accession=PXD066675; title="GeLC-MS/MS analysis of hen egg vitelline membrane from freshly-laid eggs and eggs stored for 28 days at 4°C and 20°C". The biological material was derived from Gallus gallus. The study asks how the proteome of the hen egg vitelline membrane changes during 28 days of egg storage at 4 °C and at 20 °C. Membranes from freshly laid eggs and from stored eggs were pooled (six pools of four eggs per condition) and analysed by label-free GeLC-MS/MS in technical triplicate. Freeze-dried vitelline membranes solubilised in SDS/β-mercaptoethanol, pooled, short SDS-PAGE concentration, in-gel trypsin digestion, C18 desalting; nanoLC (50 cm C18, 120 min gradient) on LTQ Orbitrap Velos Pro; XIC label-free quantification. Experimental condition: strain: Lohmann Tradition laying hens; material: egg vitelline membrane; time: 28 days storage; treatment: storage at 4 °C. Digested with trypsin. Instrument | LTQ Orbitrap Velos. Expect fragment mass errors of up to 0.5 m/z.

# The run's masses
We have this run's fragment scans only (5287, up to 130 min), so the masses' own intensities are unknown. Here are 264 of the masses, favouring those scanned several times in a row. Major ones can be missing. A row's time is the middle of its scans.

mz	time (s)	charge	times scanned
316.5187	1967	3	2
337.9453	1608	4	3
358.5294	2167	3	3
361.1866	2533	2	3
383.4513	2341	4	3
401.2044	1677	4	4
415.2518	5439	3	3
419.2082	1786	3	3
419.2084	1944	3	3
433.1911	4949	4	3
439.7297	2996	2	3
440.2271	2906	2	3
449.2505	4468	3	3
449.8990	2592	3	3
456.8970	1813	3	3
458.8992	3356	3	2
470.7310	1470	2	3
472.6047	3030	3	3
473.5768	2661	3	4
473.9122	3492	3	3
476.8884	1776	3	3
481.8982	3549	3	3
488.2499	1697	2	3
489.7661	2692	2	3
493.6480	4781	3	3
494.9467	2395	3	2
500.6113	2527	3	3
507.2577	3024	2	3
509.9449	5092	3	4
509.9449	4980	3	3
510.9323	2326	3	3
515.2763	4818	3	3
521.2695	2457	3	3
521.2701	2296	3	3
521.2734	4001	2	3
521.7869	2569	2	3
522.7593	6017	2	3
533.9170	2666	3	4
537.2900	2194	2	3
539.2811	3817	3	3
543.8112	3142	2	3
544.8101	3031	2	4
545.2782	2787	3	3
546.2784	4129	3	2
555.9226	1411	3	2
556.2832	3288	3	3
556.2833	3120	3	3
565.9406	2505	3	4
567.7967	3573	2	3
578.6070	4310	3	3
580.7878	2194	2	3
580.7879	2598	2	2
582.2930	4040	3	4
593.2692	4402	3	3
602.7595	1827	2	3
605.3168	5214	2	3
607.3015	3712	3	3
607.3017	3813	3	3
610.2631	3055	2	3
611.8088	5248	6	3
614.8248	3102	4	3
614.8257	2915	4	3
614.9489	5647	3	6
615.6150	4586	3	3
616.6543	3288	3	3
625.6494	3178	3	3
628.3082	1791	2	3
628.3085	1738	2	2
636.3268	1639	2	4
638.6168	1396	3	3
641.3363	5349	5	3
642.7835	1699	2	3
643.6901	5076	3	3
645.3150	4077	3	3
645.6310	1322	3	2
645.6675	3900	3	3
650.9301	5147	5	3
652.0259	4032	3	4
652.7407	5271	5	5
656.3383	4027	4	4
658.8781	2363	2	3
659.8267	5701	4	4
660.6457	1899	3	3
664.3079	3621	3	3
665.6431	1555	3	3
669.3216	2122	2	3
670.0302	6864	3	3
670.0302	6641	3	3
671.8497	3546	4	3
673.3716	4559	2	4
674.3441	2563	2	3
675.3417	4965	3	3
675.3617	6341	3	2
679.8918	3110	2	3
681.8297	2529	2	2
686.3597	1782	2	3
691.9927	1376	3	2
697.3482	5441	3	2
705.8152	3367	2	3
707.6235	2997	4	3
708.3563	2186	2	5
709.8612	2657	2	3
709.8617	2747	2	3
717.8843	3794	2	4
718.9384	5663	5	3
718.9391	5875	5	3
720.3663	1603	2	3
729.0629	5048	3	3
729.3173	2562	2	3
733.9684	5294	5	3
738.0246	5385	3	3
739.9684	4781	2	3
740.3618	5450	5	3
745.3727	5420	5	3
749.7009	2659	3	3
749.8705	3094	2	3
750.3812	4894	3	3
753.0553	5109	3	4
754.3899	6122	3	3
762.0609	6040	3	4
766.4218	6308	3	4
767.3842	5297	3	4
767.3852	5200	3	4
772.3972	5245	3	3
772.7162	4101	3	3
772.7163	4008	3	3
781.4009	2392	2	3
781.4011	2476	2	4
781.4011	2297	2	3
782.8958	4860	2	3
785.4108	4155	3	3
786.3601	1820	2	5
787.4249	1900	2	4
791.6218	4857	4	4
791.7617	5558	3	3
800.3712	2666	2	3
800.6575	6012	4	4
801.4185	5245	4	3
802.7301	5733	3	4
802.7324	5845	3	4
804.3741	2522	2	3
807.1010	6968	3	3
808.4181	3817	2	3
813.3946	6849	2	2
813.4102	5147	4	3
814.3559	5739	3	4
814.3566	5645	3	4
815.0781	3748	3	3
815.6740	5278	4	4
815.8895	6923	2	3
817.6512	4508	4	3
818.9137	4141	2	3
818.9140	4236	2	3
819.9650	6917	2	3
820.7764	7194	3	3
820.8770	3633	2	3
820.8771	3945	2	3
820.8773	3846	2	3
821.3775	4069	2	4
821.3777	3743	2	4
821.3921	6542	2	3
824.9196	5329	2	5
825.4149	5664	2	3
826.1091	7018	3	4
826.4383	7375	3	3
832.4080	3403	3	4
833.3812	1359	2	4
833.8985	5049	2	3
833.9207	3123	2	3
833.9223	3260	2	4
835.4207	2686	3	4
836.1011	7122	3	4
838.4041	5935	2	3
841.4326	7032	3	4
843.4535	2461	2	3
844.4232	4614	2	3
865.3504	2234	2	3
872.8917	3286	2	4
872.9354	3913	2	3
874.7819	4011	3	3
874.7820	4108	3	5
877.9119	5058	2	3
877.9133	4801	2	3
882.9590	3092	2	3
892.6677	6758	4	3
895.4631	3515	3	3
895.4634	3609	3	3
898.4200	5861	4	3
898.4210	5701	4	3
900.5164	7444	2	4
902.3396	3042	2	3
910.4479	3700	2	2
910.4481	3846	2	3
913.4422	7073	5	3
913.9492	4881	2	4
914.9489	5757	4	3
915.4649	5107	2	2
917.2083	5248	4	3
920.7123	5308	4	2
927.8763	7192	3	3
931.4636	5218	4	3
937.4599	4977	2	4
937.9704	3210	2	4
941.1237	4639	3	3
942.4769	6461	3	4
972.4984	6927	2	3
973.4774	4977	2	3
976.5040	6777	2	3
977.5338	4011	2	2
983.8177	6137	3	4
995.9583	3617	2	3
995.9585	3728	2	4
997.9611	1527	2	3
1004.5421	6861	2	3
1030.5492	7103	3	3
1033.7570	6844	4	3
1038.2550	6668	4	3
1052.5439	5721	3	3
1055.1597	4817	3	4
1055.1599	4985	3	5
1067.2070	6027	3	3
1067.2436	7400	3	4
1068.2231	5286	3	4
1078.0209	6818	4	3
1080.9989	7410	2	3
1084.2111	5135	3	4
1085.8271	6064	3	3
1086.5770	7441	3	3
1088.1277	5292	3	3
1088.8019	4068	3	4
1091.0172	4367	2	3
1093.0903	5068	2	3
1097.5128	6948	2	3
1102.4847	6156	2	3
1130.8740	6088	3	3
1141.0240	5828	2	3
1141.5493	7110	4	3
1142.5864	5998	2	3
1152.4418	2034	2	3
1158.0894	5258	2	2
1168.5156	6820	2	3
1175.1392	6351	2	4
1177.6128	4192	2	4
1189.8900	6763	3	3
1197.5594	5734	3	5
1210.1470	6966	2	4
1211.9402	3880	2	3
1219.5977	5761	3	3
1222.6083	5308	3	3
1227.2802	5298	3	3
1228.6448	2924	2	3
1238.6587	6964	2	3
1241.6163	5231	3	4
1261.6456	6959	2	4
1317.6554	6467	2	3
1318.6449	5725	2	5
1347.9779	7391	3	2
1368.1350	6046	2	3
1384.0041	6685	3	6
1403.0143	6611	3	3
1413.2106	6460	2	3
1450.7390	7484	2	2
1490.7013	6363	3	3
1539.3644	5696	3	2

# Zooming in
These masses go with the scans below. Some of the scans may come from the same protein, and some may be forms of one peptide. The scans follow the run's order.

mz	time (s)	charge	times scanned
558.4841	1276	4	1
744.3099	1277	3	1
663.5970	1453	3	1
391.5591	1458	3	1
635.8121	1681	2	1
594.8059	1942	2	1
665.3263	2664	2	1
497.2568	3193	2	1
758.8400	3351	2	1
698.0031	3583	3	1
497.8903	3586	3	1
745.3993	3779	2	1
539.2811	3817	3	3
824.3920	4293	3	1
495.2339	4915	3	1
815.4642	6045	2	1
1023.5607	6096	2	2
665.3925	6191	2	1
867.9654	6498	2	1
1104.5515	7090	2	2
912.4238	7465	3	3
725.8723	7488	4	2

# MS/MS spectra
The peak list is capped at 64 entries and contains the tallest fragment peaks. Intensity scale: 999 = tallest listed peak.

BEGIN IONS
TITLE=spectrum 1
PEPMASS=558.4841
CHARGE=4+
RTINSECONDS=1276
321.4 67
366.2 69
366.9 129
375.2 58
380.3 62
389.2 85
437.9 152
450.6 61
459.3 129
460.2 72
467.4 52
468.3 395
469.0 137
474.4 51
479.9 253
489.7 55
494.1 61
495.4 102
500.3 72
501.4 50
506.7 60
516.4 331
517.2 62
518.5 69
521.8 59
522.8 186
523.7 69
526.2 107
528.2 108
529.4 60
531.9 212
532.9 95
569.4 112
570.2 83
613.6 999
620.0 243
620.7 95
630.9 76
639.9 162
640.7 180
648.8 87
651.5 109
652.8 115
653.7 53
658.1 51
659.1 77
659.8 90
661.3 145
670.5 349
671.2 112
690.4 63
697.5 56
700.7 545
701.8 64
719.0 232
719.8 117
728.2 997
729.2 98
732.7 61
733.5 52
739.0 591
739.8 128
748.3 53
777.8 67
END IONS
Plausible peptides:
  QKTC[Carbamidomethyl]C[Carbamidomethyl]VDTTSDFHTC[Carbamidomethyl]QDK 0.99
Assigned peaks:
m/z 468.3: y(7)^2+
m/z 569.4: y(9)^2+
m/z 620.0: y(10)^2+
m/z 670.5: y(11)^2+
m/z 728.2: y(12)^2+
m/z 389.2: b(6)^2+
m/z 648.8: b(11)^2+
m/z 500.3: b(4)-H2O
m/z 661.3: b(5)-NH3 or y(11)-H2O^2+

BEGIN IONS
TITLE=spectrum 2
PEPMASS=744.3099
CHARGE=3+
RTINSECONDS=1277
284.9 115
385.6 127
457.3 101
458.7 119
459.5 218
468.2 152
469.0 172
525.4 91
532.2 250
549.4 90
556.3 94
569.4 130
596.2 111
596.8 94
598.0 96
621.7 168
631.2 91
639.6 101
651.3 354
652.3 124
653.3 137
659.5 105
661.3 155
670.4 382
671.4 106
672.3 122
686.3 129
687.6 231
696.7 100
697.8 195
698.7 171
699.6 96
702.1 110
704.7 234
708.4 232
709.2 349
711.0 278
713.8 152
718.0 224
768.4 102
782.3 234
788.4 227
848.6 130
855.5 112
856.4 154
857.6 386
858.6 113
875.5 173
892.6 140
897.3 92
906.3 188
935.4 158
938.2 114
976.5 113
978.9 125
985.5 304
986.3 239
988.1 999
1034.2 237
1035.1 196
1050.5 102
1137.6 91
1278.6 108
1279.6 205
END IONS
Same neutral mass as scan 1, in a different charge state and at about the same time. Recurring here: scan 1's y(7)^2+, y(9)^2+ and y(11)^2+.
Plausible peptides:
  QKTC[Carbamidomethyl]C[Carbamidomethyl]VDTTSDFHTC[Carbamidomethyl]QDK 0.99
Assigned peaks:
m/z 651.3: y(5)
m/z 788.4: y(6)
m/z 935.4: y(7)
m/z 468.2: y(7)^2+
m/z 1050.5: y(8)
m/z 1137.6: y(9)
m/z 569.4: y(9)^2+
m/z 670.4: y(11)^2+
m/z 857.6: y(14)^2+
m/z 988.1: y(16)^2+
m/z 985.5: b(16)^2+
m/z 532.2: y(4)-H2O
m/z 661.3: b(5)-NH3 or y(11)-H2O^2+
m/z 976.5: b(8)-NH3 or b(16)-H2O^2+
m/z 652.3: y(5) M+1

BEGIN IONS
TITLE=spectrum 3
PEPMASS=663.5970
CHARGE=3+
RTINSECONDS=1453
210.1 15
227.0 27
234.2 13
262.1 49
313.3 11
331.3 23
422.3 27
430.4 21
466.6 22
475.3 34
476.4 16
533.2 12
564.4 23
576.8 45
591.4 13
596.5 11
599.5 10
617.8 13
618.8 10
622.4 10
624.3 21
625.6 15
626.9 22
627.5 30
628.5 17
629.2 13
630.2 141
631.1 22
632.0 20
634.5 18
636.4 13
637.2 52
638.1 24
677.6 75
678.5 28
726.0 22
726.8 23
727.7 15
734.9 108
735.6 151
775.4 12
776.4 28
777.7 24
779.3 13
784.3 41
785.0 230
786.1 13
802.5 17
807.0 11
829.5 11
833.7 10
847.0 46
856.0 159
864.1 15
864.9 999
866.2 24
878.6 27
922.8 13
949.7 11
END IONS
Plausible peptides:
  TC[Carbamidomethyl]C[Carbamidomethyl]VDTTSDFHTC[Propionamide]QDK 0.65
  anything else 0.35
Assigned peaks:
m/z 564.4: y(4)
m/z 475.3: y(7)^2+
m/z 626.9: y(10)^2+
m/z 677.6: y(11)^2+
m/z 734.9: y(12)^2+
m/z 630.2: y(15)^3+
m/z 422.3: b(3)

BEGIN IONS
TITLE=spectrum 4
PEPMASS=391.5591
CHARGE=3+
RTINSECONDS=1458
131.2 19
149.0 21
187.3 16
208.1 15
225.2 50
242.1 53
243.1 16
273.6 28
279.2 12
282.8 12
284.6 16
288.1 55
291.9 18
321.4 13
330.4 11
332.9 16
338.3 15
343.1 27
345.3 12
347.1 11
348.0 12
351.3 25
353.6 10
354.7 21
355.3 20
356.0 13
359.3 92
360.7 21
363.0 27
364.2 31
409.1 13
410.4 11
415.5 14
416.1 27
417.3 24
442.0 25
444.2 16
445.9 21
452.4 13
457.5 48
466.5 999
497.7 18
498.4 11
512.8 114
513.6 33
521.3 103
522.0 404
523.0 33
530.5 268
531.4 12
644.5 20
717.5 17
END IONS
Plausible peptides:
  LQTLGDKELR 0.99
Assigned peaks:
m/z 288.1: y(2)
m/z 359.3: y(6)^2+
m/z 466.5: y(8)^2+
m/z 530.5: y(9)^2+
m/z 242.1: b(2)
m/z 343.1: b(3)
m/z 521.3: y(9)-H2O^2+
m/z 225.2: b(2)-NH3

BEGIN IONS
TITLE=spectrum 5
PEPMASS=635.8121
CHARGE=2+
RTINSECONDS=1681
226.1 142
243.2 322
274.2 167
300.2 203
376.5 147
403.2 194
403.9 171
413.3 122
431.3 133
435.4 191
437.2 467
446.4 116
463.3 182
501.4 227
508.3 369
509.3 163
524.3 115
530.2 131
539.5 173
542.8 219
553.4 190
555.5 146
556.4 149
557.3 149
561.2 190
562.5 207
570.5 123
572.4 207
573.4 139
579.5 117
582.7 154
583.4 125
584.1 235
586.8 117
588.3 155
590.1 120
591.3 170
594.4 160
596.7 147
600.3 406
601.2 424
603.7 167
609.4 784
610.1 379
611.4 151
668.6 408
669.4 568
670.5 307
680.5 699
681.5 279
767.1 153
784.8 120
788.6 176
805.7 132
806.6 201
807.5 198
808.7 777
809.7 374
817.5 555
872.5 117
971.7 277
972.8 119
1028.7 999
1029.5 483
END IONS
Plausible peptides:
  NQGYQATAYVR 0.99
Assigned peaks:
m/z 274.2: y(2)
m/z 437.2: y(3)
m/z 508.3: y(4)
m/z 609.4: y(5)
m/z 680.5: y(6)
m/z 808.7: y(7)
m/z 971.7: y(8)
m/z 1028.7: y(9)
m/z 243.2: b(2)
m/z 300.2: b(3)
m/z 463.3: b(4)
m/z 591.3: b(5)
m/z 226.1: b(2)-NH3
m/z 435.4: a(4)
m/z 509.3: y(4) M+1
m/z 681.5: y(6) M+1
m/z 809.7: y(7) M+1
m/z 972.8: y(8) M+1
m/z 1029.5: y(9) M+1

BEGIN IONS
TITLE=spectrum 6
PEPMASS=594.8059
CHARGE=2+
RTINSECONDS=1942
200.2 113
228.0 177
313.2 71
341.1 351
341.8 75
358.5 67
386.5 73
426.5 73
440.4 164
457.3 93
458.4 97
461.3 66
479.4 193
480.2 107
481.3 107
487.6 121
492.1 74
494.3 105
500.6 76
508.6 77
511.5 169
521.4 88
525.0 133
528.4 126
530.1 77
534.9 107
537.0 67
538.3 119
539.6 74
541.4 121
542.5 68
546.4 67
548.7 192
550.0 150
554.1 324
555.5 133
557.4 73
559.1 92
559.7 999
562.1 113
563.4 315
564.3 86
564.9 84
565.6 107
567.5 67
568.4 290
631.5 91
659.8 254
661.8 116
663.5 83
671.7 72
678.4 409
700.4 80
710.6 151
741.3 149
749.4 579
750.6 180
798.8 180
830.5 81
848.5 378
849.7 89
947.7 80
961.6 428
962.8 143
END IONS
Plausible peptides:
  NILVAAQGDC[Carbamidomethyl]K 0.99
Assigned peaks:
m/z 479.4: y(4)
m/z 678.4: y(6)
m/z 749.4: y(7)
m/z 848.5: y(8)
m/z 961.6: y(9)
m/z 228.0: b(2)
m/z 341.1: b(3)
m/z 440.4: b(4)
m/z 511.5: b(5)
m/z 710.6: b(7)
m/z 461.3: y(4)-H2O
m/z 830.5: y(8)-H2O
m/z 494.3: b(5)-NH3
m/z 200.2: a(2)
m/z 313.2: a(3)
m/z 849.7: y(8) M+1
m/z 962.8: y(9) M+1

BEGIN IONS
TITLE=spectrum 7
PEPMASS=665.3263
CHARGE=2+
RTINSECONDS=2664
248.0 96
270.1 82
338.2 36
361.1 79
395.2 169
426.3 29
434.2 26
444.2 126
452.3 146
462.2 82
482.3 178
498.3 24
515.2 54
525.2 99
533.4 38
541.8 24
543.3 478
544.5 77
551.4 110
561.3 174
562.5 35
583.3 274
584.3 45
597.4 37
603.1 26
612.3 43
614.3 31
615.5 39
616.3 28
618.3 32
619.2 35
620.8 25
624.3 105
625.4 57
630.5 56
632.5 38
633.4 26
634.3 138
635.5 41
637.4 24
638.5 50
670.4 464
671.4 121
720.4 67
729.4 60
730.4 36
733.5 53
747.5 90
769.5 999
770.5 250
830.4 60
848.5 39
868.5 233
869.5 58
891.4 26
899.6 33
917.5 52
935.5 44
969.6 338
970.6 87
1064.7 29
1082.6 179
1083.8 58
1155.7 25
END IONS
Plausible peptides:
  SC[Carbamidomethyl]LTVVSTSGYR 0.99
Assigned peaks:
m/z 338.2: y(2)
m/z 395.2: y(3)
m/z 482.3: y(4)
m/z 583.3: y(5)
m/z 670.4: y(6)
m/z 769.5: y(7)
m/z 868.5: y(8)
m/z 969.6: y(9)
m/z 1082.6: y(10)
m/z 248.0: b(2)
m/z 361.1: b(3)
m/z 462.2: b(4)
m/z 561.3: b(5)
m/z 747.5: b(7)
m/z 848.5: b(8)
m/z 935.5: b(9)
m/z 1155.7: b(11)
m/z 1064.7: y(10)-H2O
m/z 444.2: b(4)-H2O
m/z 543.3: b(5)-H2O
m/z 729.4: b(7)-H2O
m/z 830.4: b(8)-H2O
m/z 917.5: b(9)-H2O
m/z 434.2: a(4)
m/z 533.4: a(5)
m/z 544.5: b(5)-H2O M+1
m/z 562.5: b(5) M+1
m/z 584.3: y(5) M+1
m/z 671.4: y(6) M+1
m/z 730.4: b(7)-H2O M+1
m/z 770.5: y(7) M+1
m/z 869.5: y(8) M+1
m/z 970.6: y(9) M+1

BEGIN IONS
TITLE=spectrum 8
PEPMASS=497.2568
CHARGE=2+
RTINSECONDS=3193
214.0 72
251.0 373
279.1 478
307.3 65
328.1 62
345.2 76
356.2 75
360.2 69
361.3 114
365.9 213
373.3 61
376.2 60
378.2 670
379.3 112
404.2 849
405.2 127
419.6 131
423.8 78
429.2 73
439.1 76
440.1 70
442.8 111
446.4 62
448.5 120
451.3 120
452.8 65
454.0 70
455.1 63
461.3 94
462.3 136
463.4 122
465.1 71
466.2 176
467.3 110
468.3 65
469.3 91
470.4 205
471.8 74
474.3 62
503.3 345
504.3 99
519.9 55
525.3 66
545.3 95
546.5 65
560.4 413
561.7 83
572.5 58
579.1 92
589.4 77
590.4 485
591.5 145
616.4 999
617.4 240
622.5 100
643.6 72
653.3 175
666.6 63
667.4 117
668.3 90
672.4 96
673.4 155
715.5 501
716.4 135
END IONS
Plausible peptides:
  DYVLVPC[Carbamidomethyl]K 0.99
Assigned peaks:
m/z 307.3: y(2)
m/z 404.2: y(3)
m/z 503.3: y(4)
m/z 616.4: y(5)
m/z 715.5: y(6)
m/z 279.1: b(2)
m/z 378.2: b(3)
m/z 590.4: b(5)
m/z 360.2: b(3)-H2O
m/z 251.0: a(2)
m/z 379.3: b(3) M+1
m/z 405.2: y(3) M+1
m/z 504.3: y(4) M+1
m/z 591.5: b(5) M+1
m/z 617.4: y(5) M+1
m/z 716.4: y(6) M+1

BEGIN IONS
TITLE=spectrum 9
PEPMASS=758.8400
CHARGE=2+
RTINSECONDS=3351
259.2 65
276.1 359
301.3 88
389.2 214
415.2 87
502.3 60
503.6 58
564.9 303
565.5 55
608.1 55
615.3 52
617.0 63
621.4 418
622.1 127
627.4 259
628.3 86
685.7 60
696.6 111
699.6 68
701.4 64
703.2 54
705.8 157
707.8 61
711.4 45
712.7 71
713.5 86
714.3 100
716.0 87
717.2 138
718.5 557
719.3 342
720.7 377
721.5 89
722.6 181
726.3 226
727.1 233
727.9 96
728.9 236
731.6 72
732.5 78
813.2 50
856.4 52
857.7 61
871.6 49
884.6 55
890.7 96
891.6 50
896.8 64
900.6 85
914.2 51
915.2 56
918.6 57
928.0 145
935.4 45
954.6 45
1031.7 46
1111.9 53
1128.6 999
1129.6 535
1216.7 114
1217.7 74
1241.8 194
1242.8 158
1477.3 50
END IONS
Plausible peptides:
  FQLPC[Carbamidomethyl]EDPDNPGK 0.99
Assigned peaks:
m/z 301.3: y(3)
m/z 415.2: y(4)
m/z 627.4: y(6)
m/z 871.6: y(8)
m/z 1031.7: y(9)
m/z 1128.6: y(10)
m/z 564.9: y(10)^2+
m/z 1241.8: y(11)
m/z 621.4: y(11)^2+
m/z 685.7: y(12)^2+
m/z 276.1: b(2)
m/z 389.2: b(3)
m/z 890.7: b(7)
m/z 1216.7: b(10)
m/z 259.2: b(2)-NH3
m/z 628.3: y(6) M+1
m/z 891.6: b(7) M+1
m/z 1129.6: y(10) M+1
m/z 1217.7: b(10) M+1
m/z 1242.8: y(11) M+1

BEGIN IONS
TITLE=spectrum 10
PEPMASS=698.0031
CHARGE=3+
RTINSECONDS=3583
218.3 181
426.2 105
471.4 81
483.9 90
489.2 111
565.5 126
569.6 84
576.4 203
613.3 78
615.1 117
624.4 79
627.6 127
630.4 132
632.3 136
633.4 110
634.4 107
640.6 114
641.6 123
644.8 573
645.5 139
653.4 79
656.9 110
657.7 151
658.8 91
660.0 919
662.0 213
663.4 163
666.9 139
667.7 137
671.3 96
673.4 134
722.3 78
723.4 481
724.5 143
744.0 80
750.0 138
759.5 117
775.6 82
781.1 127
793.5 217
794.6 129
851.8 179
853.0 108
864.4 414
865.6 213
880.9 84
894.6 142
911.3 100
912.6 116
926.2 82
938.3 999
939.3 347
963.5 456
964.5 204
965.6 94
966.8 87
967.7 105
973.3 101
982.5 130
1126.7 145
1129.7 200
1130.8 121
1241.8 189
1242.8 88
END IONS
Plausible peptides:
  DRGETAYAVYDKFSVGDAK 0.99
Assigned peaks:
m/z 218.3: y(2)
m/z 576.4: y(6)
m/z 723.4: y(7)
m/z 483.9: y(9)^2+
m/z 1129.7: y(10)
m/z 565.5: y(10)^2+
m/z 615.1: y(11)^2+
m/z 911.3: y(17)^2+
m/z 660.0: y(18)^3+
m/z 630.4: b(6)
m/z 864.4: b(8)
m/z 963.5: b(9)
m/z 1126.7: b(10)
m/z 1241.8: b(11)
m/z 880.9: b(16)^2+
m/z 938.3: b(17)^2+
m/z 471.4: y(5)-H2O
m/z 641.6: y(12)-H2O^2+
m/z 613.3: b(6)-NH3
m/z 750.0: b(13)-H2O^2+
m/z 793.5: b(7) or b(14)-H2O^2+
m/z 724.5: y(7) M+1
m/z 865.6: b(8) M+1
m/z 964.5: b(9) M+1
m/z 1130.8: y(10) M+1
m/z 1242.8: b(11) M+1

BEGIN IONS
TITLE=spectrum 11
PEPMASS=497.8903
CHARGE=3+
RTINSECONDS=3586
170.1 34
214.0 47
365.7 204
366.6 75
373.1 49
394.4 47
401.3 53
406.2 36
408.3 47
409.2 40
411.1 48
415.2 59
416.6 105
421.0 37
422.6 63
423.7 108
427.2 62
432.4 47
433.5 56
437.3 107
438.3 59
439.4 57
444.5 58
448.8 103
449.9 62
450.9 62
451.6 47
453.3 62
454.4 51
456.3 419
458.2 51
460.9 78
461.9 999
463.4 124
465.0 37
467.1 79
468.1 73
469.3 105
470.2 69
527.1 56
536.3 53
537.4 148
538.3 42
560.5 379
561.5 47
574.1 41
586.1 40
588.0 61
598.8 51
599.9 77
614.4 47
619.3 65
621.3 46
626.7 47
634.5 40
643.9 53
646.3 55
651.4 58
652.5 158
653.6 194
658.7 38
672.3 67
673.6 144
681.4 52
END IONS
Plausible peptides: no confident match

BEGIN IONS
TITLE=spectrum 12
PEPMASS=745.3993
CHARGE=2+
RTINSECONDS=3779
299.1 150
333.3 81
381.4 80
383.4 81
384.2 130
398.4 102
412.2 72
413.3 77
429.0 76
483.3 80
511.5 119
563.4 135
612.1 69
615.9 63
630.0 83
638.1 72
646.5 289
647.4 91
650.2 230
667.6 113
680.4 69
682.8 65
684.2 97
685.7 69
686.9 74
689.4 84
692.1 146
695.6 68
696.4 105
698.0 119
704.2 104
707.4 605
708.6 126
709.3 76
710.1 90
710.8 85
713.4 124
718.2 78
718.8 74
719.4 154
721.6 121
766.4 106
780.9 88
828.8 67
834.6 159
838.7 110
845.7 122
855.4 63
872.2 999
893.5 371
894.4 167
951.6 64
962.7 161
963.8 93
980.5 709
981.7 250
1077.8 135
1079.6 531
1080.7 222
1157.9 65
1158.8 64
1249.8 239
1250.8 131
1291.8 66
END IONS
Plausible peptides:
  VVDVDKLC[Carbamidomethyl]LDVSK 0.90
Assigned peaks:
m/z 333.3: y(3)
m/z 721.6: y(6)
m/z 834.6: y(7)
m/z 962.7: y(8)
m/z 1077.8: y(9)
m/z 1291.8: y(11)
m/z 646.5: y(11)^2+
m/z 413.3: b(4)
m/z 1157.9: b(10)
m/z 963.8: y(8) M+1

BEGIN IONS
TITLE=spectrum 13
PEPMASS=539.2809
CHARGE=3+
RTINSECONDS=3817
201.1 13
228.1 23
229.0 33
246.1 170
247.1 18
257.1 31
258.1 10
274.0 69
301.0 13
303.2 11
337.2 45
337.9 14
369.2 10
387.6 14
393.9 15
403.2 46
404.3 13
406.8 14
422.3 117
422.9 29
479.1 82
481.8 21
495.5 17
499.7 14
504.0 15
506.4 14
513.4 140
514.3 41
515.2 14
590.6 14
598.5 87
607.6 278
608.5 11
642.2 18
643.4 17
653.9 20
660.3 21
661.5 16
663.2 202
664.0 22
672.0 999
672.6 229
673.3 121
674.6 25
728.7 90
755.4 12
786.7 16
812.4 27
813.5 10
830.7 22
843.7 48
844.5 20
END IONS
Plausible peptides:
  C[Carbamidomethyl]LEEQLGLC[Carbamidomethyl]PLKR 0.99
Assigned peaks:
m/z 513.4: y(4)
m/z 673.3: y(5)
m/z 337.2: y(5)^2+
m/z 843.7: y(7)
m/z 422.3: y(7)^2+
m/z 479.1: y(8)^2+
m/z 607.6: y(10)^2+
m/z 672.0: y(11)^2+
m/z 728.7: y(12)^2+
m/z 274.0: b(2)
m/z 403.2: b(3)
m/z 660.3: b(5)
m/z 598.5: y(10)-H2O^2+
m/z 663.2: y(11)-H2O^2+
m/z 812.4: b(7)-H2O
m/z 246.1: a(2)
m/z 404.3: b(3) M+1
m/z 813.5: b(7)-H2O M+1
m/z 844.5: y(7) M+1

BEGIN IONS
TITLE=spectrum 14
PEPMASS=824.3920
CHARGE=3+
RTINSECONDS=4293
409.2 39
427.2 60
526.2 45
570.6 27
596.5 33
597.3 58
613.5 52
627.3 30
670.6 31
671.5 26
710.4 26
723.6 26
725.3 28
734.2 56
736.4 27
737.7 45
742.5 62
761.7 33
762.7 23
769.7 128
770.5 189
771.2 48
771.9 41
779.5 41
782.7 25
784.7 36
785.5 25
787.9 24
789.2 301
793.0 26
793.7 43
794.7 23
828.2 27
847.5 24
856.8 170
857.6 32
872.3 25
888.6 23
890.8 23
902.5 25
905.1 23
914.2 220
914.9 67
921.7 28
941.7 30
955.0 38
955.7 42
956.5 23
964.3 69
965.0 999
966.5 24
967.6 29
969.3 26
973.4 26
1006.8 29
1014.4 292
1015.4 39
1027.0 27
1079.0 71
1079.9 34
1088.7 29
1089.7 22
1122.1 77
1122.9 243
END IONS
Plausible peptides:
  EVSEVTDSSAQIHWC[Carbamidomethyl]APNSVVR 0.99
Assigned peaks:
m/z 902.5: y(8)
m/z 769.7: y(13)^2+
m/z 914.2: y(16)^2+
m/z 1014.4: y(18)^2+
m/z 856.8: y(15)^2+ or b(15)-H2O^2+

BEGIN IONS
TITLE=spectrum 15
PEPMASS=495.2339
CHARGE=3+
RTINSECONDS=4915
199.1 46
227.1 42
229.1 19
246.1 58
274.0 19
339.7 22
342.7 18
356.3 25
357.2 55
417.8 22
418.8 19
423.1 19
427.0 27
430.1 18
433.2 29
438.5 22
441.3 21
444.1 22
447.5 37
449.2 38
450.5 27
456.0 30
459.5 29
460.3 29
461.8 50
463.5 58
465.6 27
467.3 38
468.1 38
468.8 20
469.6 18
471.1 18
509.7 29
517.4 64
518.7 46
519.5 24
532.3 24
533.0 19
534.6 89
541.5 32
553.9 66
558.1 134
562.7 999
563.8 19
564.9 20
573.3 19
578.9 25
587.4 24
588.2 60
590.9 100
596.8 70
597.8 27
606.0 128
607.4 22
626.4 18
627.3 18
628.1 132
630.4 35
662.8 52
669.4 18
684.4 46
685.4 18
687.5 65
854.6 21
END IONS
Plausible peptides:
  C[Carbamidomethyl]LEEQLGLC[Carbamidomethyl]PLK plus an aluminium ion in place of three protons (+23.958 Da), site not determined 0.90
Assigned peaks:
m/z 357.2: y(3)
m/z 517.4: y(4)
m/z 630.4: y(5)
m/z 687.5: y(6)
m/z 541.5: y(9)^2+
m/z 606.0: y(10)^2+
m/z 684.4: b(5)
m/z 685.4: b(5) M+1

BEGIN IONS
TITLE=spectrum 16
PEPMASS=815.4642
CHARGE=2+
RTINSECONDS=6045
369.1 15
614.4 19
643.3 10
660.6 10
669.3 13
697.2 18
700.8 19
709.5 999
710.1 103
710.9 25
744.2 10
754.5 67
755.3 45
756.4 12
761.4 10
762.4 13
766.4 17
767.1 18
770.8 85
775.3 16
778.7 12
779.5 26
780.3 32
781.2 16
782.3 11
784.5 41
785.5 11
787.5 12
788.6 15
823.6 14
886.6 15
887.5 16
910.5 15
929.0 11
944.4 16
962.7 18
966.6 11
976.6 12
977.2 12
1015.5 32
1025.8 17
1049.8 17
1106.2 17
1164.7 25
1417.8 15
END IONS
Plausible peptides:
  LVPGVDYNVNIISVK 0.90
Assigned peaks:
m/z 1164.7: y(10)
m/z 709.5: y(13)^2+
m/z 754.5: y(7)-H2O

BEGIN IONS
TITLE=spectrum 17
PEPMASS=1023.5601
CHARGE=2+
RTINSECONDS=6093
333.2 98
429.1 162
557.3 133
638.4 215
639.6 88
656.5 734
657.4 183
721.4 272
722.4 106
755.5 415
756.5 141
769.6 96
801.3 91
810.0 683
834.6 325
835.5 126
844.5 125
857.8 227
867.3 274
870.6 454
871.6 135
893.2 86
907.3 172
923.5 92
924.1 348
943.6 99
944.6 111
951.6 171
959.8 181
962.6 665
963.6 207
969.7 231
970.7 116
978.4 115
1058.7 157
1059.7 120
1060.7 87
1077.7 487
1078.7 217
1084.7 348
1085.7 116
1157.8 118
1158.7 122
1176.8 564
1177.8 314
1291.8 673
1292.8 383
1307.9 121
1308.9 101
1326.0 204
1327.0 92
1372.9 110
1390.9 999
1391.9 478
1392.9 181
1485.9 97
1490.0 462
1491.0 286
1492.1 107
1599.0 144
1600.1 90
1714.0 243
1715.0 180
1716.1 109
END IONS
Relative to scan 12, this peptide measures about 556.32 Da heavier. Recurring here: that scan's y(3), y(6), y(7), y(8), y(9) and y(11). Moved by the same mass: that scan's b(4) to 969.7 (b(9) here), b(10) to 1714.0 (b(15) here).
Plausible peptides:
  SILDKVVDVDKLC[Carbamidomethyl]LDVSK 0.99
Assigned peaks:
m/z 333.2: y(3)
m/z 721.4: y(6)
m/z 834.6: y(7)
m/z 962.6: y(8)
m/z 1077.7: y(9)
m/z 1176.8: y(10)
m/z 1291.8: y(11)
m/z 1390.9: y(12)
m/z 1490.0: y(13)
m/z 867.3: y(15)^2+
m/z 656.5: b(6)
m/z 755.5: b(7)
m/z 870.6: b(8)
m/z 969.7: b(9)
m/z 1084.7: b(10)
m/z 1326.0: b(12)
m/z 1485.9: b(13)
m/z 1599.0: b(14)
m/z 1714.0: b(15)
m/z 907.3: b(16)^2+
m/z 944.6: y(8)-H2O
m/z 1158.7: y(10)-H2O
m/z 1372.9: y(12)-H2O
m/z 638.4: b(6)-H2O
m/z 951.6: b(9)-H2O
m/z 1307.9: b(12)-H2O
m/z 657.4: b(6) M+1
m/z 722.4: y(6) M+1
m/z 756.5: b(7) M+1
m/z 835.5: y(7) M+1
m/z 871.6: b(8) M+1
m/z 963.6: y(8) M+1
m/z 970.7: b(9) M+1
m/z 1078.7: y(9) M+1
m/z 1085.7: b(10) M+1
m/z 1177.8: y(10) M+1
m/z 1292.8: y(11) M+1
m/z 1308.9: b(12)-H2O M+1
m/z 1327.0: b(12) M+1
m/z 1391.9: y(12) M+1
m/z 1491.0: y(13) M+1
m/z 1600.1: b(14) M+1

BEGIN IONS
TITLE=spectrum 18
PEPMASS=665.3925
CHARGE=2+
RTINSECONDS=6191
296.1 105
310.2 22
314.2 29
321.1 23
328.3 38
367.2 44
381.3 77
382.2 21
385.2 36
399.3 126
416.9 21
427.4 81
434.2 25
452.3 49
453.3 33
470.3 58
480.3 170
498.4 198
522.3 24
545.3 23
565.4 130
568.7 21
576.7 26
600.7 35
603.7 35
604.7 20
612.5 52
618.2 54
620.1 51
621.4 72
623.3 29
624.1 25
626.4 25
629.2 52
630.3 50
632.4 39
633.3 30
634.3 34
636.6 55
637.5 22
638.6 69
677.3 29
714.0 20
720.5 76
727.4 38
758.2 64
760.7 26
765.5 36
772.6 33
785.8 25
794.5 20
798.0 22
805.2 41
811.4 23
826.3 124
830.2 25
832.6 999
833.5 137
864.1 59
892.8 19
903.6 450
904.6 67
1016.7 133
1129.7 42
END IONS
Plausible peptides:
  VTLLAPVNEVFK 0.99
Assigned peaks:
m/z 522.3: y(4)
m/z 832.6: y(7)
m/z 903.6: y(8)
m/z 452.3: y(8)^2+
m/z 1016.7: y(9)
m/z 1129.7: y(10)
m/z 565.4: y(10)^2+
m/z 427.4: b(4)
m/z 498.4: b(5)
m/z 480.3: b(5)-H2O
m/z 399.3: a(4)
m/z 470.3: a(5)
m/z 833.5: y(7) M+1
m/z 904.6: y(8) M+1

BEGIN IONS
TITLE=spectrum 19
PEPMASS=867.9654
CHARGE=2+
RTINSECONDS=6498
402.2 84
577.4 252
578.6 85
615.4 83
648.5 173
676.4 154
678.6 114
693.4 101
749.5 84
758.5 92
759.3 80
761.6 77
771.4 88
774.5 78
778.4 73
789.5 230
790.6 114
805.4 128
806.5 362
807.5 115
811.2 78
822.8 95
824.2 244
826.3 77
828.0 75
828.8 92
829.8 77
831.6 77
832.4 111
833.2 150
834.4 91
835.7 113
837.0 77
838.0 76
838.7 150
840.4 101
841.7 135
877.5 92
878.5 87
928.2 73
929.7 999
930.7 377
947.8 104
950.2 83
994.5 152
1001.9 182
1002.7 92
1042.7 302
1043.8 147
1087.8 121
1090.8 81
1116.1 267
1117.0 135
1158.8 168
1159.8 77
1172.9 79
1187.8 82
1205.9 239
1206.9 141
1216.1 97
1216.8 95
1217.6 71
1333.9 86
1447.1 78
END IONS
Plausible peptides:
  C[Carbamidomethyl]QLQYLPLAAPVFSK 0.99
Assigned peaks:
m/z 577.4: y(5)
m/z 648.5: y(6)
m/z 832.4: y(8)
m/z 929.7: y(9)
m/z 1042.7: y(10)
m/z 1205.9: y(11)
m/z 1333.9: y(12)
m/z 1447.1: y(13)
m/z 402.2: b(3)
m/z 693.4: b(5)
m/z 806.5: b(6)
m/z 1087.8: b(9)
m/z 1158.8: b(10)
m/z 1187.8: y(11)-H2O
m/z 676.4: b(5)-NH3
m/z 789.5: b(6)-NH3
m/z 778.4: a(6)
m/z 578.6: y(5) M+1
m/z 790.6: b(6)-NH3 M+1
m/z 807.5: b(6) M+1
m/z 930.7: y(9) M+1
m/z 1043.8: y(10) M+1
m/z 1159.8: b(10) M+1
m/z 1206.9: y(11) M+1

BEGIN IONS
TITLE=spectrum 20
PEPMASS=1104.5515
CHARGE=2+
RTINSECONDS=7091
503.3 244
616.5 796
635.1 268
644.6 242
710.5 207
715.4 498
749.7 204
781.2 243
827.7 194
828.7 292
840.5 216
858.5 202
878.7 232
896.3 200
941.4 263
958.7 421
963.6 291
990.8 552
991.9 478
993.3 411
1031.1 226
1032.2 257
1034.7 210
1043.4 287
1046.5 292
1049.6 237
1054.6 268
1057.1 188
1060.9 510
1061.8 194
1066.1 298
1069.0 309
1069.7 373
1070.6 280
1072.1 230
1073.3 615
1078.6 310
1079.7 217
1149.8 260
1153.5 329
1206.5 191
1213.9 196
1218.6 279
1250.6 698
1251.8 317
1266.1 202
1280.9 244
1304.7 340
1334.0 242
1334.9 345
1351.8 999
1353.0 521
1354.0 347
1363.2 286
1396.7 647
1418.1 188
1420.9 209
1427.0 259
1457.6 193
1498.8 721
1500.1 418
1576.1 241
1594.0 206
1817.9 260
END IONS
Plausible peptides:
  NLYGDFFTGDSYLVLNTIR 0.99
Assigned peaks:
m/z 503.3: y(4)
m/z 616.5: y(5)
m/z 715.4: y(6)
m/z 828.7: y(7)
m/z 1078.6: y(9)
m/z 1250.6: y(11)
m/z 1351.8: y(12)
m/z 1498.8: y(13)
m/z 1817.9: y(16)
m/z 710.5: b(6)
m/z 958.7: b(8)
m/z 840.5: b(7)-NH3
m/z 941.4: b(8)-NH3
m/z 1079.7: y(9) M+1
m/z 1353.0: y(12) M+1

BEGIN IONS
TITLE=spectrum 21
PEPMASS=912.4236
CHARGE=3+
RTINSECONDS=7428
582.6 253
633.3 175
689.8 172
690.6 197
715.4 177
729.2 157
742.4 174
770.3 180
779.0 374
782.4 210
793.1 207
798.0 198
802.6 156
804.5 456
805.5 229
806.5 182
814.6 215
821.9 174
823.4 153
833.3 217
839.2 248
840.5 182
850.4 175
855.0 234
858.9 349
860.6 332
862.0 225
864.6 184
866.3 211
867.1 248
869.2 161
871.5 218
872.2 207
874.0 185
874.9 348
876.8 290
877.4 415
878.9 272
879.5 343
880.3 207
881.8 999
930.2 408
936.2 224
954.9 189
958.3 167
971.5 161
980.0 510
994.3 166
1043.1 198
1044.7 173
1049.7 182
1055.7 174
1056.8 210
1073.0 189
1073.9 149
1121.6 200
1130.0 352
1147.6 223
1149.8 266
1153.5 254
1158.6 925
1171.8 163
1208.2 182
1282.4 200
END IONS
Plausible peptides: unassigned

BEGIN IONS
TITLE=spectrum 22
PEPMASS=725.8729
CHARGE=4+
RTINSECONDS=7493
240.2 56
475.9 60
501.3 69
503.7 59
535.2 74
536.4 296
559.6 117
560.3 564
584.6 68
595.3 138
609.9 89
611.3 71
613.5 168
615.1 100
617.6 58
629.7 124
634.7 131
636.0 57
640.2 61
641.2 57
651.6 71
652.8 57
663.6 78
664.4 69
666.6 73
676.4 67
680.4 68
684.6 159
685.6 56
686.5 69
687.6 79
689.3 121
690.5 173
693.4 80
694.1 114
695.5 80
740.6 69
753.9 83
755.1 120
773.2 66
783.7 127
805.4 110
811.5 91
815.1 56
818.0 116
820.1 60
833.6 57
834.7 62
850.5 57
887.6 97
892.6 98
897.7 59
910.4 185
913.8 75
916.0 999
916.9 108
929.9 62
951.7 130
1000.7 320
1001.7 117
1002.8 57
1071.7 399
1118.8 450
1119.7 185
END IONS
Plausible peptides:
  AALLEELFLAPVC[Carbamidomethyl]QQVPAWM[Oxidation]DDVLR 0.90
Assigned peaks:
m/z 617.6: y(5)
m/z 475.9: y(7)^2+
m/z 1118.8: y(9)
m/z 560.3: y(9)^2+
m/z 740.6: b(7)
m/z 887.6: b(8)
m/z 1000.7: b(9)
m/z 1071.7: b(10)
m/z 634.7: b(12)^2+
m/z 833.6: b(15)-H2O^2+
m/z 1001.7: b(9) M+1
m/z 1119.7: y(9) M+1

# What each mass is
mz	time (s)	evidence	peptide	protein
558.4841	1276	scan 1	QKTC[Carbamidomethyl]C[Carbamidomethyl]VDTTSDFHTC[Carbamidomethyl]QDK	GAL11
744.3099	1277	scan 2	QKTC[Carbamidomethyl]C[Carbamidomethyl]VDTTSDFHTC[Carbamidomethyl]QDK	GAL11
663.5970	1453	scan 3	TC[Carbamidomethyl]C[Carbamidomethyl]VDTTSDFHTC[Propionamide]QDK (uncertain)	GAL11, if the peptide is right
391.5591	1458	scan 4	LQTLGDKELR	Transforming growth factor-beta-induced protein ig-h3 (O42390)
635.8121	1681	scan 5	NQGYQATAYVR	VTG1
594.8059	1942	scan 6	NILVAAQGDC[Carbamidomethyl]K	AGRN
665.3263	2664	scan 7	SC[Carbamidomethyl]LTVVSTSGYR	PIGR
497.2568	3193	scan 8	DYVLVPC[Carbamidomethyl]K	OvoglobulinG2 type AA (I0J172)
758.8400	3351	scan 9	FQLPC[Carbamidomethyl]EDPDNPGK	Mucin 6, oligomeric mucus/gel-forming (A0A8V0ZRJ7)
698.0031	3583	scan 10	DRGETAYAVYDKFSVGDAK	TNC
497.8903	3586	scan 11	unassigned	-
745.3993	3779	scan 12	VVDVDKLC[Carbamidomethyl]LDVSK	OvoglobulinG2 type AA (I0J172)
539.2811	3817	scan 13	C[Carbamidomethyl]LEEQLGLC[Carbamidomethyl]PLKR	GAL11
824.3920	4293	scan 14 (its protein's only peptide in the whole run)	EVSEVTDSSAQIHWC[Carbamidomethyl]APNSVVR	LRRN4 (rests on one peptide)
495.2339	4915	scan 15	C[Carbamidomethyl]LEEQLGLC[Carbamidomethyl]PLK and an aluminium ion in place of three protons (+23.958 Da), position not fixed by the fragments	GAL11
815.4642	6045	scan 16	LVPGVDYNVNIISVK	TNC
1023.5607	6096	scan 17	SILDKVVDVDKLC[Carbamidomethyl]LDVSK	OvoglobulinG2 type AA (I0J172)
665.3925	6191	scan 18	VTLLAPVNEVFK	Transforming growth factor-beta-induced protein ig-h3 (O42390)
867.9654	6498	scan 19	C[Carbamidomethyl]QLQYLPLAAPVFSK	OvoglobulinG2 type AA (I0J172)
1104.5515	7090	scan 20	NLYGDFFTGDSYLVLNTIR	GSN
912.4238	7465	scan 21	unassigned	-
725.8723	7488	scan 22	AALLEELFLAPVC[Carbamidomethyl]QQVPAWM[Oxidation]DDVLR	OvoglobulinG2 type AA (I0J172)

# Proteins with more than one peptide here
- Scans 1, 2, 13 and 15: 3 peptides of Gallinacin-11 (GAL11, Q6IV20). These scans cover residues 57-74 and 85-97 of its 104 residues. Scan 3 may belong here too.
- Scans 4 and 18: 2 peptides of Transforming growth factor-beta-induced protein ig-h3 (O42390). These scans cover residues 402-413 and 447-456 of its 680 residues.
- Scans 8, 12, 17, 19 and 22: 5 peptides of OvoglobulinG2 type AA (G2, I0J172). These scans cover residues 149-166, 188-202, 377-401 and 424-431 of its 439 residues.
- Scans 10 and 16: 2 peptides of Tenascin (TNC, P10039). These scans cover residues 1376-1390 and 1685-1703 of its 1808 residues.